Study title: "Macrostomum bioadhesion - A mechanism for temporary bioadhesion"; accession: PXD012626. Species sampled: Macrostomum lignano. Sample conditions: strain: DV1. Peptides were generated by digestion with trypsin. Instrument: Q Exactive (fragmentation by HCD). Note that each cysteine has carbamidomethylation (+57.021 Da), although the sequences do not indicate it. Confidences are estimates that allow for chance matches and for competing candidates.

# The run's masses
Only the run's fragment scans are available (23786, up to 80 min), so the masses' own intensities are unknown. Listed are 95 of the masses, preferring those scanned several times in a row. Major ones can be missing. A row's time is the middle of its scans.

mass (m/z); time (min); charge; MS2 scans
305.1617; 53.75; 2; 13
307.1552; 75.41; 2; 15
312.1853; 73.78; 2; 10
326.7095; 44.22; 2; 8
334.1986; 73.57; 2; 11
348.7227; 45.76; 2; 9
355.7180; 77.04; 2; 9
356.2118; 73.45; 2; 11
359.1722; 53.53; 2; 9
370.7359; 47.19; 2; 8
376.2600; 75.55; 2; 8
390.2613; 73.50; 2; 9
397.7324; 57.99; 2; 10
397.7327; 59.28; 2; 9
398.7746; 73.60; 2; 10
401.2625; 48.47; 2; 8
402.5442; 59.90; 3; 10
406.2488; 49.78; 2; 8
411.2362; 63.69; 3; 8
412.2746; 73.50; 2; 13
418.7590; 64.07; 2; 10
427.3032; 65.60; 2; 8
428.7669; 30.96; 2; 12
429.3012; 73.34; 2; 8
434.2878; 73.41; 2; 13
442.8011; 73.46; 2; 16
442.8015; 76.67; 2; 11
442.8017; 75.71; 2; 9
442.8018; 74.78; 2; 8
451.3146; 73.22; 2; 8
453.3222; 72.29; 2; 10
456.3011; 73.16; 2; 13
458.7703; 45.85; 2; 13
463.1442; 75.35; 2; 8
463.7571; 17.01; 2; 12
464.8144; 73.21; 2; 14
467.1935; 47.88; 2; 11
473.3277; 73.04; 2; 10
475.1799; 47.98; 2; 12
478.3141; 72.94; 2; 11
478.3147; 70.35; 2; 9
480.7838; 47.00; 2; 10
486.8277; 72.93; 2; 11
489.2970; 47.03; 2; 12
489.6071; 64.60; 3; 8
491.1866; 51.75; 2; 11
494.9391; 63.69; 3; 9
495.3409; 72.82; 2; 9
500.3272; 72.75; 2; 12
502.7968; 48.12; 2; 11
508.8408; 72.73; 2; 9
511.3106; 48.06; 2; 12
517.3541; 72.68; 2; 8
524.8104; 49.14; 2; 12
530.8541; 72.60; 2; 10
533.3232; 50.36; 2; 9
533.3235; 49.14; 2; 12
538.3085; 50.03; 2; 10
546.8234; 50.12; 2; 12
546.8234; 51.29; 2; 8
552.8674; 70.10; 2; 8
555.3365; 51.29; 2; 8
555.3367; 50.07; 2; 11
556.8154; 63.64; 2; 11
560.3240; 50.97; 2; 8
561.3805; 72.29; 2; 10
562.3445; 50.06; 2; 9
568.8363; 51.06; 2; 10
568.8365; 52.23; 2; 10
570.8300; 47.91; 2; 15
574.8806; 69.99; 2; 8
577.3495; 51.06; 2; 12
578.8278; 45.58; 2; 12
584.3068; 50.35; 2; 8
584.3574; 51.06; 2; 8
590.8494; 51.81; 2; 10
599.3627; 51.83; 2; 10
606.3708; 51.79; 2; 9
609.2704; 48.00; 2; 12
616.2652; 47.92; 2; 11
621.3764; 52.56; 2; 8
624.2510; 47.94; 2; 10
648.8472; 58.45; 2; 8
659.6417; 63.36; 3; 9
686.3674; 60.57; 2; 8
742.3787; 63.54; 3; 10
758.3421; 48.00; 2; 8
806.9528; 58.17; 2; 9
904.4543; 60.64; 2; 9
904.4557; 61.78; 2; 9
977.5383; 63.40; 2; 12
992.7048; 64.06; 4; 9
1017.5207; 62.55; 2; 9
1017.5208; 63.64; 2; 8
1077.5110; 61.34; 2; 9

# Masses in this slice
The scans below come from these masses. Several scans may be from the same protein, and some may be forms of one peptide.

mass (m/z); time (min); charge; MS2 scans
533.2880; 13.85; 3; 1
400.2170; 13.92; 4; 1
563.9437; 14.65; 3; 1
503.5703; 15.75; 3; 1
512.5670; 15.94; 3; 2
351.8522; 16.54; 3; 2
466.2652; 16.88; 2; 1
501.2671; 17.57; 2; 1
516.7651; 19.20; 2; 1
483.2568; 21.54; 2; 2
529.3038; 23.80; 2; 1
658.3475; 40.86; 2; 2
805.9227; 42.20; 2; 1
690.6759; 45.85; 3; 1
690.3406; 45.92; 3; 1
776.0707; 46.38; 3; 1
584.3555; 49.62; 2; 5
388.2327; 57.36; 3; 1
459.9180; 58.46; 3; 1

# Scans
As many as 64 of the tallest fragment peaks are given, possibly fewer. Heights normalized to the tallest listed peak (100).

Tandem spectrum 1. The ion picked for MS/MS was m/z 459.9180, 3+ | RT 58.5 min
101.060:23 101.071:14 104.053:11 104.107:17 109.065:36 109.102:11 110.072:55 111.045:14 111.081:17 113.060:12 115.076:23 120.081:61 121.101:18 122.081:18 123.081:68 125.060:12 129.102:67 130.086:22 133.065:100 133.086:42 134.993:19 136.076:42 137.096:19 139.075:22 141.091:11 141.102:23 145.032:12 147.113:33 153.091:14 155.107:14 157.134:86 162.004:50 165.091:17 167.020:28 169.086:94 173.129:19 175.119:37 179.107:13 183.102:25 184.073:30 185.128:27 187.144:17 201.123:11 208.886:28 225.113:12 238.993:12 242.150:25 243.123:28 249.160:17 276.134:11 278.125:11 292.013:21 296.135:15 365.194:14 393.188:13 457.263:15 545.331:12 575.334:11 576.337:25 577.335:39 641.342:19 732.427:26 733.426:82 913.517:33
Interpretation: none found

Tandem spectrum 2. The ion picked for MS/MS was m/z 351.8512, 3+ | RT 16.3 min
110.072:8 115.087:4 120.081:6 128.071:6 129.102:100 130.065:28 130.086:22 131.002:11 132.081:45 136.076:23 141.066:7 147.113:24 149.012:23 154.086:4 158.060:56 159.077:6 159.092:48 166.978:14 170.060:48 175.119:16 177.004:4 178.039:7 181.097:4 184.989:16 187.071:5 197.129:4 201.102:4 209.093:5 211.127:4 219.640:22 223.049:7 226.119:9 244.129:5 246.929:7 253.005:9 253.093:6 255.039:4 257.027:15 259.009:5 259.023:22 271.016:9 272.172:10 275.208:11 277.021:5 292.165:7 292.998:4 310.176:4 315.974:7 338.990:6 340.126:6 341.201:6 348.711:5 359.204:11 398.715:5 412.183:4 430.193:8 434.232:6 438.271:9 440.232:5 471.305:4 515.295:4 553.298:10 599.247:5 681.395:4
Interpretation: WADKDYKK - 0.99
Source protein: Small ribosomal subunit protein uS12 (A0A1I8JQS4)
Marked peaks:
129.102: y1-H2O
130.086: y1-NH3
136.076: imm(Y)
147.113: y1
159.092: imm(W)
211.127: y3-NH3^2
219.640: y3^2
275.208: y2
341.201: y5^2
398.715: y6^2
430.193: int(ADKD)
434.232: y7^2
438.271: y3
553.298: y4
599.247: b5-NH3
681.395: y5

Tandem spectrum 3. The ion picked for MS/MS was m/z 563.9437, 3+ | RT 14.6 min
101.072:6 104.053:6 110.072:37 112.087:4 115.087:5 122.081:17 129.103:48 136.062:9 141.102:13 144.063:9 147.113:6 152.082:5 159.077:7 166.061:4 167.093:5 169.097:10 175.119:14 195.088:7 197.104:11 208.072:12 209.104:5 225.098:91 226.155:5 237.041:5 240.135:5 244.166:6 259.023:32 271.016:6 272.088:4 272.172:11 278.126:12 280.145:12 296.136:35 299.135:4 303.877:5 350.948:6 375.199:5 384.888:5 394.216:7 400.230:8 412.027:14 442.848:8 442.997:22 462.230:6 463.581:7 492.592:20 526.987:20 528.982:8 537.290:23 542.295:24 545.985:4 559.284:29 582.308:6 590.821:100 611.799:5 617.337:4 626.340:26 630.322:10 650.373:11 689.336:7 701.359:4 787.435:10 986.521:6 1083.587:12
Interpretation: SEKPVASSDSAAPSNNK as its M+1 isotope - 0.90
Source protein: Uncharacterized protein (BOX15_Mlig006884g1, A0A267GQ02)
Marked peaks:
129.103: y1-H2O
147.113: y1
280.145: y5^2
375.199: y3
462.230: y4
559.284: y5
630.322: y6
701.359: y7

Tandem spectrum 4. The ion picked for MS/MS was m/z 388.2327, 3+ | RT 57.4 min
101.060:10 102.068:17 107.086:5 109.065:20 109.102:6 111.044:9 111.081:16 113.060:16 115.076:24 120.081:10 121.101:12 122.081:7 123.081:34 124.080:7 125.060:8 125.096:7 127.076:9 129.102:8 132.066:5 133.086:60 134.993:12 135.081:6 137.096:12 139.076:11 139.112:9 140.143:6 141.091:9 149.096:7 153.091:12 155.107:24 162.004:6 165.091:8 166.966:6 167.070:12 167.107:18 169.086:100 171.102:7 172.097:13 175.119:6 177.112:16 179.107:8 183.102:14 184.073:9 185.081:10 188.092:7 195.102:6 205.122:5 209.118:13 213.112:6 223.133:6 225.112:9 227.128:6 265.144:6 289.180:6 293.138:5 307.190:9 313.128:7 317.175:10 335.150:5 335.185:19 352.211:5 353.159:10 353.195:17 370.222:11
Interpretation: no confident match

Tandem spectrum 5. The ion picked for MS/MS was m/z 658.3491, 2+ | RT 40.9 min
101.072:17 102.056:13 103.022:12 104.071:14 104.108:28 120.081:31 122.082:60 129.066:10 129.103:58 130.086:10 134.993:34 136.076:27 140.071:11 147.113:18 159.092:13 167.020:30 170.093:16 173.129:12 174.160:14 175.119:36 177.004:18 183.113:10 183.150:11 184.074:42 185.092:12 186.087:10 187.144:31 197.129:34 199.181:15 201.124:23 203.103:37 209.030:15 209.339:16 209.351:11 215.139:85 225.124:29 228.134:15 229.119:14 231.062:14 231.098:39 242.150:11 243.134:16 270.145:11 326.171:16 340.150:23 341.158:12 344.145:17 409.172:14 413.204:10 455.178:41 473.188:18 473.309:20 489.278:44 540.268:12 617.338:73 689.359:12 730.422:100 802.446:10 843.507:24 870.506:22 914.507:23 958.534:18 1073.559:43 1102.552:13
Interpretation: ELDDIIQSQVR - 0.99
Source protein: Aldolase_II domain-containing protein (A0A1I8HZD1)
Marked peaks:
101.072: imm(Q)
102.056: a1
175.119: y1
215.139: a2
225.124: b2-H2O
243.134: b2
340.150: b3-H2O
344.145: int(LDD)
455.178: b4-H2O
473.188: b4
489.278: y4
617.338: y5
730.422: y6
843.507: y7
958.534: y8
1073.559: y9

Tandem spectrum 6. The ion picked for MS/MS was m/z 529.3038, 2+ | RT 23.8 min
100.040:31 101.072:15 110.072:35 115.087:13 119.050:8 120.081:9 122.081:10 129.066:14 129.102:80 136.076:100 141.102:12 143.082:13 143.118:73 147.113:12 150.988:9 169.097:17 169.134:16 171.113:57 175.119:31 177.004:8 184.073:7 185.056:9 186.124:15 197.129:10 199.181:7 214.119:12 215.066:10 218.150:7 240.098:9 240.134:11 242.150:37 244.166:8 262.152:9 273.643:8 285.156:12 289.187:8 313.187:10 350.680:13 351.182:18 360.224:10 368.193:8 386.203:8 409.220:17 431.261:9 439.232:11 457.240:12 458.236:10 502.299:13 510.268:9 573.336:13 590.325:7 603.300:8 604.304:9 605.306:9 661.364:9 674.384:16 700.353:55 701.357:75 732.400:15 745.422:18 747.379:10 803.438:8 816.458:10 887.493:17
Interpretation: AVAAATAAAAAAK - 0.99
Source protein: ATP-binding cassette sub-family F member 1 (BOX15_Mlig023169g2, A0A267GGP1)
Marked peaks:
129.102: y1-H2O
143.118: a2
147.113: y1
171.113: b2
214.119: int(AAA)
218.150: y2
242.150: b3
285.156: int(AAAA)
289.187: y3
313.187: b4
360.224: y4
431.261: y5
502.299: y6
573.336: y7
674.384: y8
745.422: y9
816.458: y10
887.493: y11

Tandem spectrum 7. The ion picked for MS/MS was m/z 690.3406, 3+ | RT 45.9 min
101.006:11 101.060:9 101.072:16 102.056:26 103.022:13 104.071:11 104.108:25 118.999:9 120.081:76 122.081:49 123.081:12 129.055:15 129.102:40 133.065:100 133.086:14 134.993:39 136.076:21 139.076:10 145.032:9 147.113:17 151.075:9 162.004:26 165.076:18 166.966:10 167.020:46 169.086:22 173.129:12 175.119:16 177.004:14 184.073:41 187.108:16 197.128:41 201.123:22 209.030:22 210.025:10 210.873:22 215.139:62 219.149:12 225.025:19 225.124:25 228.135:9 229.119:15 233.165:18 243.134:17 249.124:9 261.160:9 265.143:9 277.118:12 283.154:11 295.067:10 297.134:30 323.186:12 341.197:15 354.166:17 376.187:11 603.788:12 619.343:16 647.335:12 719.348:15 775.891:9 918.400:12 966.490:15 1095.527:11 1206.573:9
Interpretation: ELEFLDVQEGYVKDEQK - 0.90
Source protein: Uncharacterized protein (BOX15_Mlig012618g1, A0A267G7Z6)
Marked peaks:
101.072: imm(Q)
102.056: a1
120.081: imm(F)
129.102: y1-H2O
136.076: imm(Y)
147.113: y1
215.139: a2
225.124: b2-H2O
243.134: b2
354.166: b3-H2O
376.187: int(FLD)
603.788: y10-NH3^2
647.335: y5
719.348: y12^2
775.891: b13^2
966.490: y8
1095.527: y9
1206.573: y10-NH3

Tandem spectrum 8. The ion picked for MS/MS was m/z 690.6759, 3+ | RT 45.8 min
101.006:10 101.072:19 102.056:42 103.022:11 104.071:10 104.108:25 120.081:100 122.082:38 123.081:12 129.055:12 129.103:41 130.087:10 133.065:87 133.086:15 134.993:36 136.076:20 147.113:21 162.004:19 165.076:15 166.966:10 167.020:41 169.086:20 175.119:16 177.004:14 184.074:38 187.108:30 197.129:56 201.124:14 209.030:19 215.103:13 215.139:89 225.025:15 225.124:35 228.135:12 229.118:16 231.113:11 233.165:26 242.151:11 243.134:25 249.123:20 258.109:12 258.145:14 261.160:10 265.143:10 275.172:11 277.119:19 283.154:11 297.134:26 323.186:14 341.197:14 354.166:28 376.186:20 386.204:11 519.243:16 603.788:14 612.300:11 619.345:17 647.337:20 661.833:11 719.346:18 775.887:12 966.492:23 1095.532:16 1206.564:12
Interpretation: ELEFLDVQEGYVKDEQK as its M+1 isotope - 0.99
Source protein: Uncharacterized protein (BOX15_Mlig012618g1, A0A267G7Z6)
Marked peaks:
101.072: imm(Q)
102.056: a1
120.081: imm(F)
129.103: y1-H2O
130.087: y1-NH3
136.076: imm(Y)
147.113: y1
215.139: a2
225.124: b2-H2O
243.134: b2
258.145: y2-NH3
275.172: y2
354.166: b3-H2O
376.186: int(FLD)
386.204: y3-H2O
519.243: b4
603.788: y10-NH3^2
612.300: y10^2
647.337: y5
661.833: y11^2
719.346: y12^2
775.887: b13^2
966.492: y8
1095.532: y9
1206.564: y10-NH3

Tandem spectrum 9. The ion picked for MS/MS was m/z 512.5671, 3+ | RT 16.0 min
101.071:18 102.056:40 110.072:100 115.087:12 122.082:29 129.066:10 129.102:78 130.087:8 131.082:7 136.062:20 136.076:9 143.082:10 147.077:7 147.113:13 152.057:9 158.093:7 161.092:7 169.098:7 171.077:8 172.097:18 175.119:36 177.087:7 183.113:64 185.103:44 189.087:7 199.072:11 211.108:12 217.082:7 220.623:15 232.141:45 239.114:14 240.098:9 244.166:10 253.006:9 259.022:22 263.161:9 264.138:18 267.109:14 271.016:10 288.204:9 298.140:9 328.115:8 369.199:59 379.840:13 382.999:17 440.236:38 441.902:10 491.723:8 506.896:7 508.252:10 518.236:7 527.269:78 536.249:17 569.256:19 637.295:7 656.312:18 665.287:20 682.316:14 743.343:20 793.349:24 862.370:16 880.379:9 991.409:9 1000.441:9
Interpretation: unknown

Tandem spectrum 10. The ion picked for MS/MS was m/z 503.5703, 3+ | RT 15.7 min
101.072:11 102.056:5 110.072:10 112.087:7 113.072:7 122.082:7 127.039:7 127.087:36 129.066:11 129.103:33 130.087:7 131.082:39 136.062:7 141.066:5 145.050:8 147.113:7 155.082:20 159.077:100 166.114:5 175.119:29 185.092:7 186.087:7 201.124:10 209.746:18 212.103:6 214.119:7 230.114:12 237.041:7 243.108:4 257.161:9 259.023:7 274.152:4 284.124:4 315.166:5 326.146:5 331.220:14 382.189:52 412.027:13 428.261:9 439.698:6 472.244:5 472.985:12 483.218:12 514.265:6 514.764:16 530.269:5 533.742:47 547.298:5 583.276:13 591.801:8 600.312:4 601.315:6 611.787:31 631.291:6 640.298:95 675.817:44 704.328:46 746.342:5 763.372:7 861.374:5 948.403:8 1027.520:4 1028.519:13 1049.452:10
Interpretation: TGAGGVTSDSESERR - 0.99
Source protein: Aldolase_II domain-containing protein (A0A1I8HZD1)
Marked peaks:
101.072: int(GA-CO)
102.056: imm(E)
112.087: imm(R-NH3)
129.066: int(GA)
131.082: a2
141.066: b2-H2O
159.077: b2
166.114: y2^2
175.119: y1
186.087: int(GAG)
201.124: int(VT)
212.103: b3-H2O
214.119: int(GGV)
230.114: b3
243.108: int(GAGG)
274.152: y4^2
315.166: int(GGVT)
326.146: b5-H2O
331.220: y2
382.189: y6^2
439.698: y7^2
483.218: y8^2
530.269: y4-NH3
533.742: y9^2
547.298: y4
583.276: y10^2
611.787: y11^2
631.291: y12-H2O^2
640.298: y12^2
675.817: y13^2
704.328: y14^2
763.372: y6
861.374: y7-NH3
948.403: y8-NH3

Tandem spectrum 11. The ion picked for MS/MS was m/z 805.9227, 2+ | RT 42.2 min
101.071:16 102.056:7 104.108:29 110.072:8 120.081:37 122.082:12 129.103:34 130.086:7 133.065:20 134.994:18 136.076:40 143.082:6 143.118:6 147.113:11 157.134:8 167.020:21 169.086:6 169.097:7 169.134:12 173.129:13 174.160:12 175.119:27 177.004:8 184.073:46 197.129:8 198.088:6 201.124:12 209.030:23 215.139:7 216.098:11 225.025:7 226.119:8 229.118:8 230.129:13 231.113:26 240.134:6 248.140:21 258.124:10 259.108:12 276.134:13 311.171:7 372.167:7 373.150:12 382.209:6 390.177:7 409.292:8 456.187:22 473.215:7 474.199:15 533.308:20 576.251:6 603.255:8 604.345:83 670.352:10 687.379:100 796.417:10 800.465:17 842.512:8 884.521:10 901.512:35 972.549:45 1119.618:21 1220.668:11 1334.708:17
Interpretation: QFNTFATIPAGSTVR as its M+1 isotope - 0.99
Source protein: Ephrin_rec_like domain-containing protein (A0A1I8IV39)
Marked peaks:
101.071: a1
120.081: imm(F)
169.097: int(PA)
173.129: int(TV-CO)
175.119: y1
197.129: int(TI-H2O)
198.088: int(NT-H2O)
201.124: int(TV)
215.139: int(TI)
216.098: int(NT)
226.119: int(PAG)
248.140: a2
258.124: b2-H2O
259.108: b2-NH3
276.134: b2
372.167: b3-H2O
373.150: b3-NH3
390.177: b3
473.215: b4-H2O
474.199: b4-NH3
670.352: y7-NH3
687.379: y7
796.417: p-H2O^2
800.465: y8
901.512: y9
972.549: y10
1119.618: y11
1220.668: y12
1334.708: y13

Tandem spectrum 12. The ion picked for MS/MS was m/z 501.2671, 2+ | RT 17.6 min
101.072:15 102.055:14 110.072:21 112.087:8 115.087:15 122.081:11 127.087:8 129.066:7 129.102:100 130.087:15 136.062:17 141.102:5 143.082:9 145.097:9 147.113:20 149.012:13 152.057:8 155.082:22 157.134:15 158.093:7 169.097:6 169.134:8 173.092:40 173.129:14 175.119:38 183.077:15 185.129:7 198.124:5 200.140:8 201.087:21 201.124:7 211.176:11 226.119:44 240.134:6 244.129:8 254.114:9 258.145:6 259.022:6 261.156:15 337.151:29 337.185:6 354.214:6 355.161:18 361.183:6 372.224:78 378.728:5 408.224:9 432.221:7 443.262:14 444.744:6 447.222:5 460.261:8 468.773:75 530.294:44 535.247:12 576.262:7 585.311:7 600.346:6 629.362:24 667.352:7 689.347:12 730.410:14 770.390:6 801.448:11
Interpretation: EAATVSAPQK - 0.99
Source protein: Uncharacterized protein (BOX15_Mlig006884g1, A0A267GQ02)
Marked peaks:
101.072: imm(Q)
102.055: a1
129.102: y1-H2O
130.087: y1-NH3
147.113: y1
173.092: a2
183.077: b2-H2O
201.087: b2
244.129: a3
254.114: b3-H2O
258.145: y2-NH3
354.214: y3-H2O
355.161: b4-H2O
372.224: y3
443.262: y4
530.294: y5
629.362: y6
730.410: y7
801.448: y8

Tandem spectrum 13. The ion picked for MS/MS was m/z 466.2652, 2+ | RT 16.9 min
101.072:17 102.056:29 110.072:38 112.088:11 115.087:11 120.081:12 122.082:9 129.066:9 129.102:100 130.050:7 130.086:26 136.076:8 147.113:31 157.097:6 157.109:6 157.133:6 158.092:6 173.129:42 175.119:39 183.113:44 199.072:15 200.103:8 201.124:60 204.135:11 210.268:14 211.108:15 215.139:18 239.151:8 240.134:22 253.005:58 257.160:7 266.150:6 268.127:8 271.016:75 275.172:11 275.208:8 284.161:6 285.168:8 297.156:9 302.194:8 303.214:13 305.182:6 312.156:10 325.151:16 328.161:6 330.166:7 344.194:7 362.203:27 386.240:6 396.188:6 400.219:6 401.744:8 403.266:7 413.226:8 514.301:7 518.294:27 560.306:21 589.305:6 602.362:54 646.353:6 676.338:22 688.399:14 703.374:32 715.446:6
Interpretation: (ac)-SSIAQQKK - 0.99
Source protein: EGF-like domain-containing protein (A0A1I8I5R2)
Marked peaks:
101.072: imm(Q)
102.056: a1
129.102: y1-H2O
130.050: b1
130.086: y1-NH3
147.113: y1
199.072: b2-H2O
275.208: y2
312.156: b3-H2O
330.166: b3
386.240: y3-NH3
401.744: y7^2
403.266: y3
514.301: y4-NH3
602.362: y5
715.446: y6

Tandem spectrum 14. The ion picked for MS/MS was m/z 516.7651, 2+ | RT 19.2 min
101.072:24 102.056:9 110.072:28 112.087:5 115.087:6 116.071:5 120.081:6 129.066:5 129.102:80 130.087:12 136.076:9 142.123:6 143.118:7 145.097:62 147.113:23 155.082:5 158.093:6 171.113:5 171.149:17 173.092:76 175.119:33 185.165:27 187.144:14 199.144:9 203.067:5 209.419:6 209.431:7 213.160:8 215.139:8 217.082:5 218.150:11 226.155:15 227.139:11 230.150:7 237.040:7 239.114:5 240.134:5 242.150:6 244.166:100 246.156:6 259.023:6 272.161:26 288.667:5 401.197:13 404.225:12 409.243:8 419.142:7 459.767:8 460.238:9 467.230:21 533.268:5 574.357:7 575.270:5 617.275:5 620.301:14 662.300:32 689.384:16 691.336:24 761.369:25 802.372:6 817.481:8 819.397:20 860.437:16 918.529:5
Interpretation: TAVVSDTDPK - 0.99
Source protein: Aldolase_II domain-containing protein (A0A1I8HZD1)
Marked peaks:
129.102: y1-H2O
130.087: y1-NH3
143.118: int(AV-CO)
145.097: a2
147.113: y1
155.082: b2-H2O
171.113: int(AV)
171.149: int(VV-CO)
173.092: b2
199.144: int(VV)
203.067: int(SD)
217.082: int(DT)
226.155: y2-H2O
227.139: y2-NH3
244.166: y2
272.161: b3
419.142: int(SDTD)
460.238: y4
575.270: y5
662.300: y6
761.369: y7
860.437: y8
Likely interfering peptide: ITKDGVTVAK [z=2] - b2 215.139, y2 218.150, y6 574.357, y7 689.384, y8 817.481, y9 918.529

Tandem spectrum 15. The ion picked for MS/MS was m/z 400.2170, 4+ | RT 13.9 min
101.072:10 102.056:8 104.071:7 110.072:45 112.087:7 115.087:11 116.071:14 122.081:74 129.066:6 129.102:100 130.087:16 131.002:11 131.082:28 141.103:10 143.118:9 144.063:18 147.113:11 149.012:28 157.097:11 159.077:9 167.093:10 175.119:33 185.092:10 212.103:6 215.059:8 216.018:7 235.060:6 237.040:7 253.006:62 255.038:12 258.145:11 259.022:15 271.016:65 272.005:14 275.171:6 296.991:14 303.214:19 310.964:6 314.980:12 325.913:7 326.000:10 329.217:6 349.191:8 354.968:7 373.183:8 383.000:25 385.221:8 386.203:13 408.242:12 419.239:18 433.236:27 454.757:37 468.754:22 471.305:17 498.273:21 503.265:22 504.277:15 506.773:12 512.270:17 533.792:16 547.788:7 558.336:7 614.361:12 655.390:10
Interpretation: SREPARPAASATQQK - 0.98
Source protein: FAM21/CAPZIP domain-containing protein (BOX15_Mlig021324g1, A0A267FG71)
Marked peaks:
101.072: imm(Q)
102.056: imm(E)
112.087: imm(R-NH3)
129.102: y1-H2O
130.087: y1-NH3
147.113: y1
258.145: y2-NH3
275.171: y2
349.191: b6^2
373.183: b3
385.221: y3-H2O
386.203: y3-NH3
433.236: b8^2
468.754: b9^2
503.265: b10-H2O^2
504.277: y4
512.270: b10^2
547.788: b11^2

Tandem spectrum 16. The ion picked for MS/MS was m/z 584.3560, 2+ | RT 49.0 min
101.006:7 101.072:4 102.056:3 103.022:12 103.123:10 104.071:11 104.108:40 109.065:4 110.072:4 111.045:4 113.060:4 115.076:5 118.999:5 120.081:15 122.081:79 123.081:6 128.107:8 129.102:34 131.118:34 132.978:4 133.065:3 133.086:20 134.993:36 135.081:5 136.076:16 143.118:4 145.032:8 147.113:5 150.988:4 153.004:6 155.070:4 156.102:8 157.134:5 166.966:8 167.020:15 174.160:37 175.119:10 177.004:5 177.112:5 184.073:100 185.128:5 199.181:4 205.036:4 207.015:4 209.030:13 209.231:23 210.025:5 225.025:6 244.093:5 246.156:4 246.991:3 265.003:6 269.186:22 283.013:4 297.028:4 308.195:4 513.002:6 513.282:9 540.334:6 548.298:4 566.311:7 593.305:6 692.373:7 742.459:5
Interpretation: no reliable match

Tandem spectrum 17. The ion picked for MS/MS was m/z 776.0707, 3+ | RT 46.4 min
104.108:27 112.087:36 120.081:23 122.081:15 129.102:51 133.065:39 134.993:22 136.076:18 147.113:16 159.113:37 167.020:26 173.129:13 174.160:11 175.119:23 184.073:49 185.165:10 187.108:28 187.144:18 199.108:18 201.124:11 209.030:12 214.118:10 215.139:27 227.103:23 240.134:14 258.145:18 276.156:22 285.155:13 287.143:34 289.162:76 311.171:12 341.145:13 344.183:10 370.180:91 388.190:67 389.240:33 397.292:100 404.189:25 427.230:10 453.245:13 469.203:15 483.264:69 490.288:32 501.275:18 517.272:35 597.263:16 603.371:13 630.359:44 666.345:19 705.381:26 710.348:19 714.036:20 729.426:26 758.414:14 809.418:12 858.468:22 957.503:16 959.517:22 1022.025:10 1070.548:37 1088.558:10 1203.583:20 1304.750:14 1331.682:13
Interpretation: VSPENQQLVKDETEVLLDNR - 0.99
Source protein: Ubiquitin-like domain-containing protein (BOX15_Mlig009225g1, A0A267H4B7)
Marked peaks:
112.087: imm(R-NH3)
159.113: a2
175.119: y1
187.108: b2
289.162: y2
341.145: int(PEN)
404.189: y3
469.203: int(PENQ)
517.272: y4
597.263: int(PENQQ)
630.359: y5
666.345: y11^2
710.348: int(PENQQL)
714.036: y18^3
729.426: y6
858.468: y7
957.503: y16^2
959.517: y8
1022.025: y17^2
1070.548: y18^2
1088.558: y9
1203.583: y10
1331.682: y11

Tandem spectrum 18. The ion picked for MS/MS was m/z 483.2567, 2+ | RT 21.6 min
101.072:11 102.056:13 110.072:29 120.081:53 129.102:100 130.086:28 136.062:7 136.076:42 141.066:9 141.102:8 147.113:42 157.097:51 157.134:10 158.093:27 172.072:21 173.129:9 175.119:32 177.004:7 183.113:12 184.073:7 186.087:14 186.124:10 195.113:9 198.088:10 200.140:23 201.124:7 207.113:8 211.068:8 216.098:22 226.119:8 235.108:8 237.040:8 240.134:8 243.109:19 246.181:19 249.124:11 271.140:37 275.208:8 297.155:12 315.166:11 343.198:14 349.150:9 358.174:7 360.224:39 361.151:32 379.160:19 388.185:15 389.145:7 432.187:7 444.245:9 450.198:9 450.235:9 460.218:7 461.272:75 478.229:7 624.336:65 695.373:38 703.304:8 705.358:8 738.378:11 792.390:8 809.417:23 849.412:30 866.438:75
Interpretation: VGNAYTNVK - 0.99
Source protein: Tumor protein D52 (BOX15_Mlig007752g1, A0A267G2D2)
Marked peaks:
129.102: a2
130.086: y1-NH3
136.076: imm(Y)
147.113: y1
157.097: b2
158.093: int(NA-CO)
172.072: int(GN)
186.087: int(NA)
198.088: int(TN-H2O)
207.113: int(AY-CO)
216.098: int(TN)
235.108: int(AY)
243.109: int(GNA)
246.181: y2
271.140: b3
297.155: int(TNV-H2O)
315.166: int(TNV)
343.198: y3-NH3
349.150: int(NAY)
360.224: y3
361.151: int(YTN-H2O)
379.160: int(YTN)
444.245: y4-NH3
450.198: int(NAYT)
461.272: y4
478.229: int(YTNV)
624.336: y5
695.373: y6
703.304: b7-NH3
792.390: y7-NH3
809.417: y7
849.412: y8-NH3
866.438: y8

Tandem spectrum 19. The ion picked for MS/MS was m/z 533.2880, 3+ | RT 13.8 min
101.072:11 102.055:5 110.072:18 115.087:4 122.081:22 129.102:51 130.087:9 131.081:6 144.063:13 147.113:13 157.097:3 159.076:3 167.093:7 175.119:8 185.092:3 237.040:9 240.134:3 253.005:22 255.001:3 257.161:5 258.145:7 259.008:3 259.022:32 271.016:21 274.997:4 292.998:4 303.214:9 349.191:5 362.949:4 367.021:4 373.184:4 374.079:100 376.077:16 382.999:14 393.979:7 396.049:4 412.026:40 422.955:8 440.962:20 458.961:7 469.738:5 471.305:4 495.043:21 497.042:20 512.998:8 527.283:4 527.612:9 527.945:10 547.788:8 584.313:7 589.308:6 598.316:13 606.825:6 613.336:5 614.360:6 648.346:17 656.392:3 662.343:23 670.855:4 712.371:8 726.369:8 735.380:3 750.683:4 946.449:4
The same neutral mass as scan 15, at another charge and at about the same time. The peaks in common include that scan's b3, b6^2, b11^2 and y1.
Interpretation: SREPARPAASATQQK - 0.90
Source protein: FAM21/CAPZIP domain-containing protein (BOX15_Mlig021324g1, A0A267FG71)
Marked peaks:
101.072: imm(Q)
102.055: imm(E)
129.102: y1-H2O
130.087: y1-NH3
147.113: y1
257.161: y2-H2O
258.145: y2-NH3
349.191: b6^2
373.184: b3
527.283: p-H2O^3
527.612: p-NH3^3
527.945: p-NH3^3 M+1
547.788: b11^2
589.308: b12-H2O^2
598.316: b12^2
613.336: y12^2
662.343: y6
726.369: b14^2

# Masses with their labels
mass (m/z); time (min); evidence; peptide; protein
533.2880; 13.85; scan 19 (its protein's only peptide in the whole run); SREPARPAASATQQK; FAM21/CAPZIP domain-containing protein (A0A267FG71) (rests on one peptide)
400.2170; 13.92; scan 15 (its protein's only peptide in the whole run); SREPARPAASATQQK; FAM21/CAPZIP domain-containing protein (A0A267FG71) (rests on one peptide)
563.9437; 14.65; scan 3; SEKPVASSDSAAPSNNK as its M+1 isotope; Uncharacterized protein (A0A267GQ02)
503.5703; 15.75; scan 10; TGAGGVTSDSESERR; Aldolase_II domain-containing protein (A0A1I8HZD1)
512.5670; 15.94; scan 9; unassigned; -
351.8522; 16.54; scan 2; WADKDYKK; Small ribosomal subunit protein uS12 (A0A1I8JQS4)
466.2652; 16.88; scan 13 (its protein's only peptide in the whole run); (ac)-SSIAQQKK; EGF-like domain-containing protein (A0A1I8I5R2) (rests on one peptide)
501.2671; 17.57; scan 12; EAATVSAPQK; Uncharacterized protein (A0A267GQ02)
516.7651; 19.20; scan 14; TAVVSDTDPK; Aldolase_II domain-containing protein (A0A1I8HZD1)
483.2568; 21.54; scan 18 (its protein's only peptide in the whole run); VGNAYTNVK; Tumor protein D52 (A0A267G2D2) (rests on one peptide)
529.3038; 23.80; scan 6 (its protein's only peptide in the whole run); AVAAATAAAAAAK; ATP-binding cassette sub-family F member 1 (A0A267GGP1) (rests on one peptide)
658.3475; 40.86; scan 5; ELDDIIQSQVR; Aldolase_II domain-containing protein (A0A1I8HZD1)
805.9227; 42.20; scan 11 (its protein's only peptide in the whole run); QFNTFATIPAGSTVR as its M+1 isotope; Ephrin_rec_like domain-containing protein (A0A1I8IV39) (rests on one peptide)
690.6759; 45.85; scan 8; ELEFLDVQEGYVKDEQK as its M+1 isotope; Uncharacterized protein (A0A267G7Z6)
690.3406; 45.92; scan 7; ELEFLDVQEGYVKDEQK; Uncharacterized protein (A0A267G7Z6)
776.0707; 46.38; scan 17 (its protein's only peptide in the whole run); VSPENQQLVKDETEVLLDNR; Ubiquitin-like domain-containing protein (A0A267H4B7) (rests on one peptide)
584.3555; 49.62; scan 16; probably an ethoxylated polymer, in a series 44.026 Da apart in neutral mass; -
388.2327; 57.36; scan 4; unassigned; -
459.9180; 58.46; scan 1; unassigned; -

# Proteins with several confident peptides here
- Scans 3 and 12: 2 peptides of Uncharacterized protein (BOX15_Mlig006884g1, A0A267GQ02). These scans cover residues 132-148 and 226-235 of its 472 residues.
- Scans 5, 10 and 14: 3 peptides of Aldolase_II domain-containing protein (A0A1I8HZD1). These scans cover residues 45-55, 243-252 and 401-415 of its 483 residues.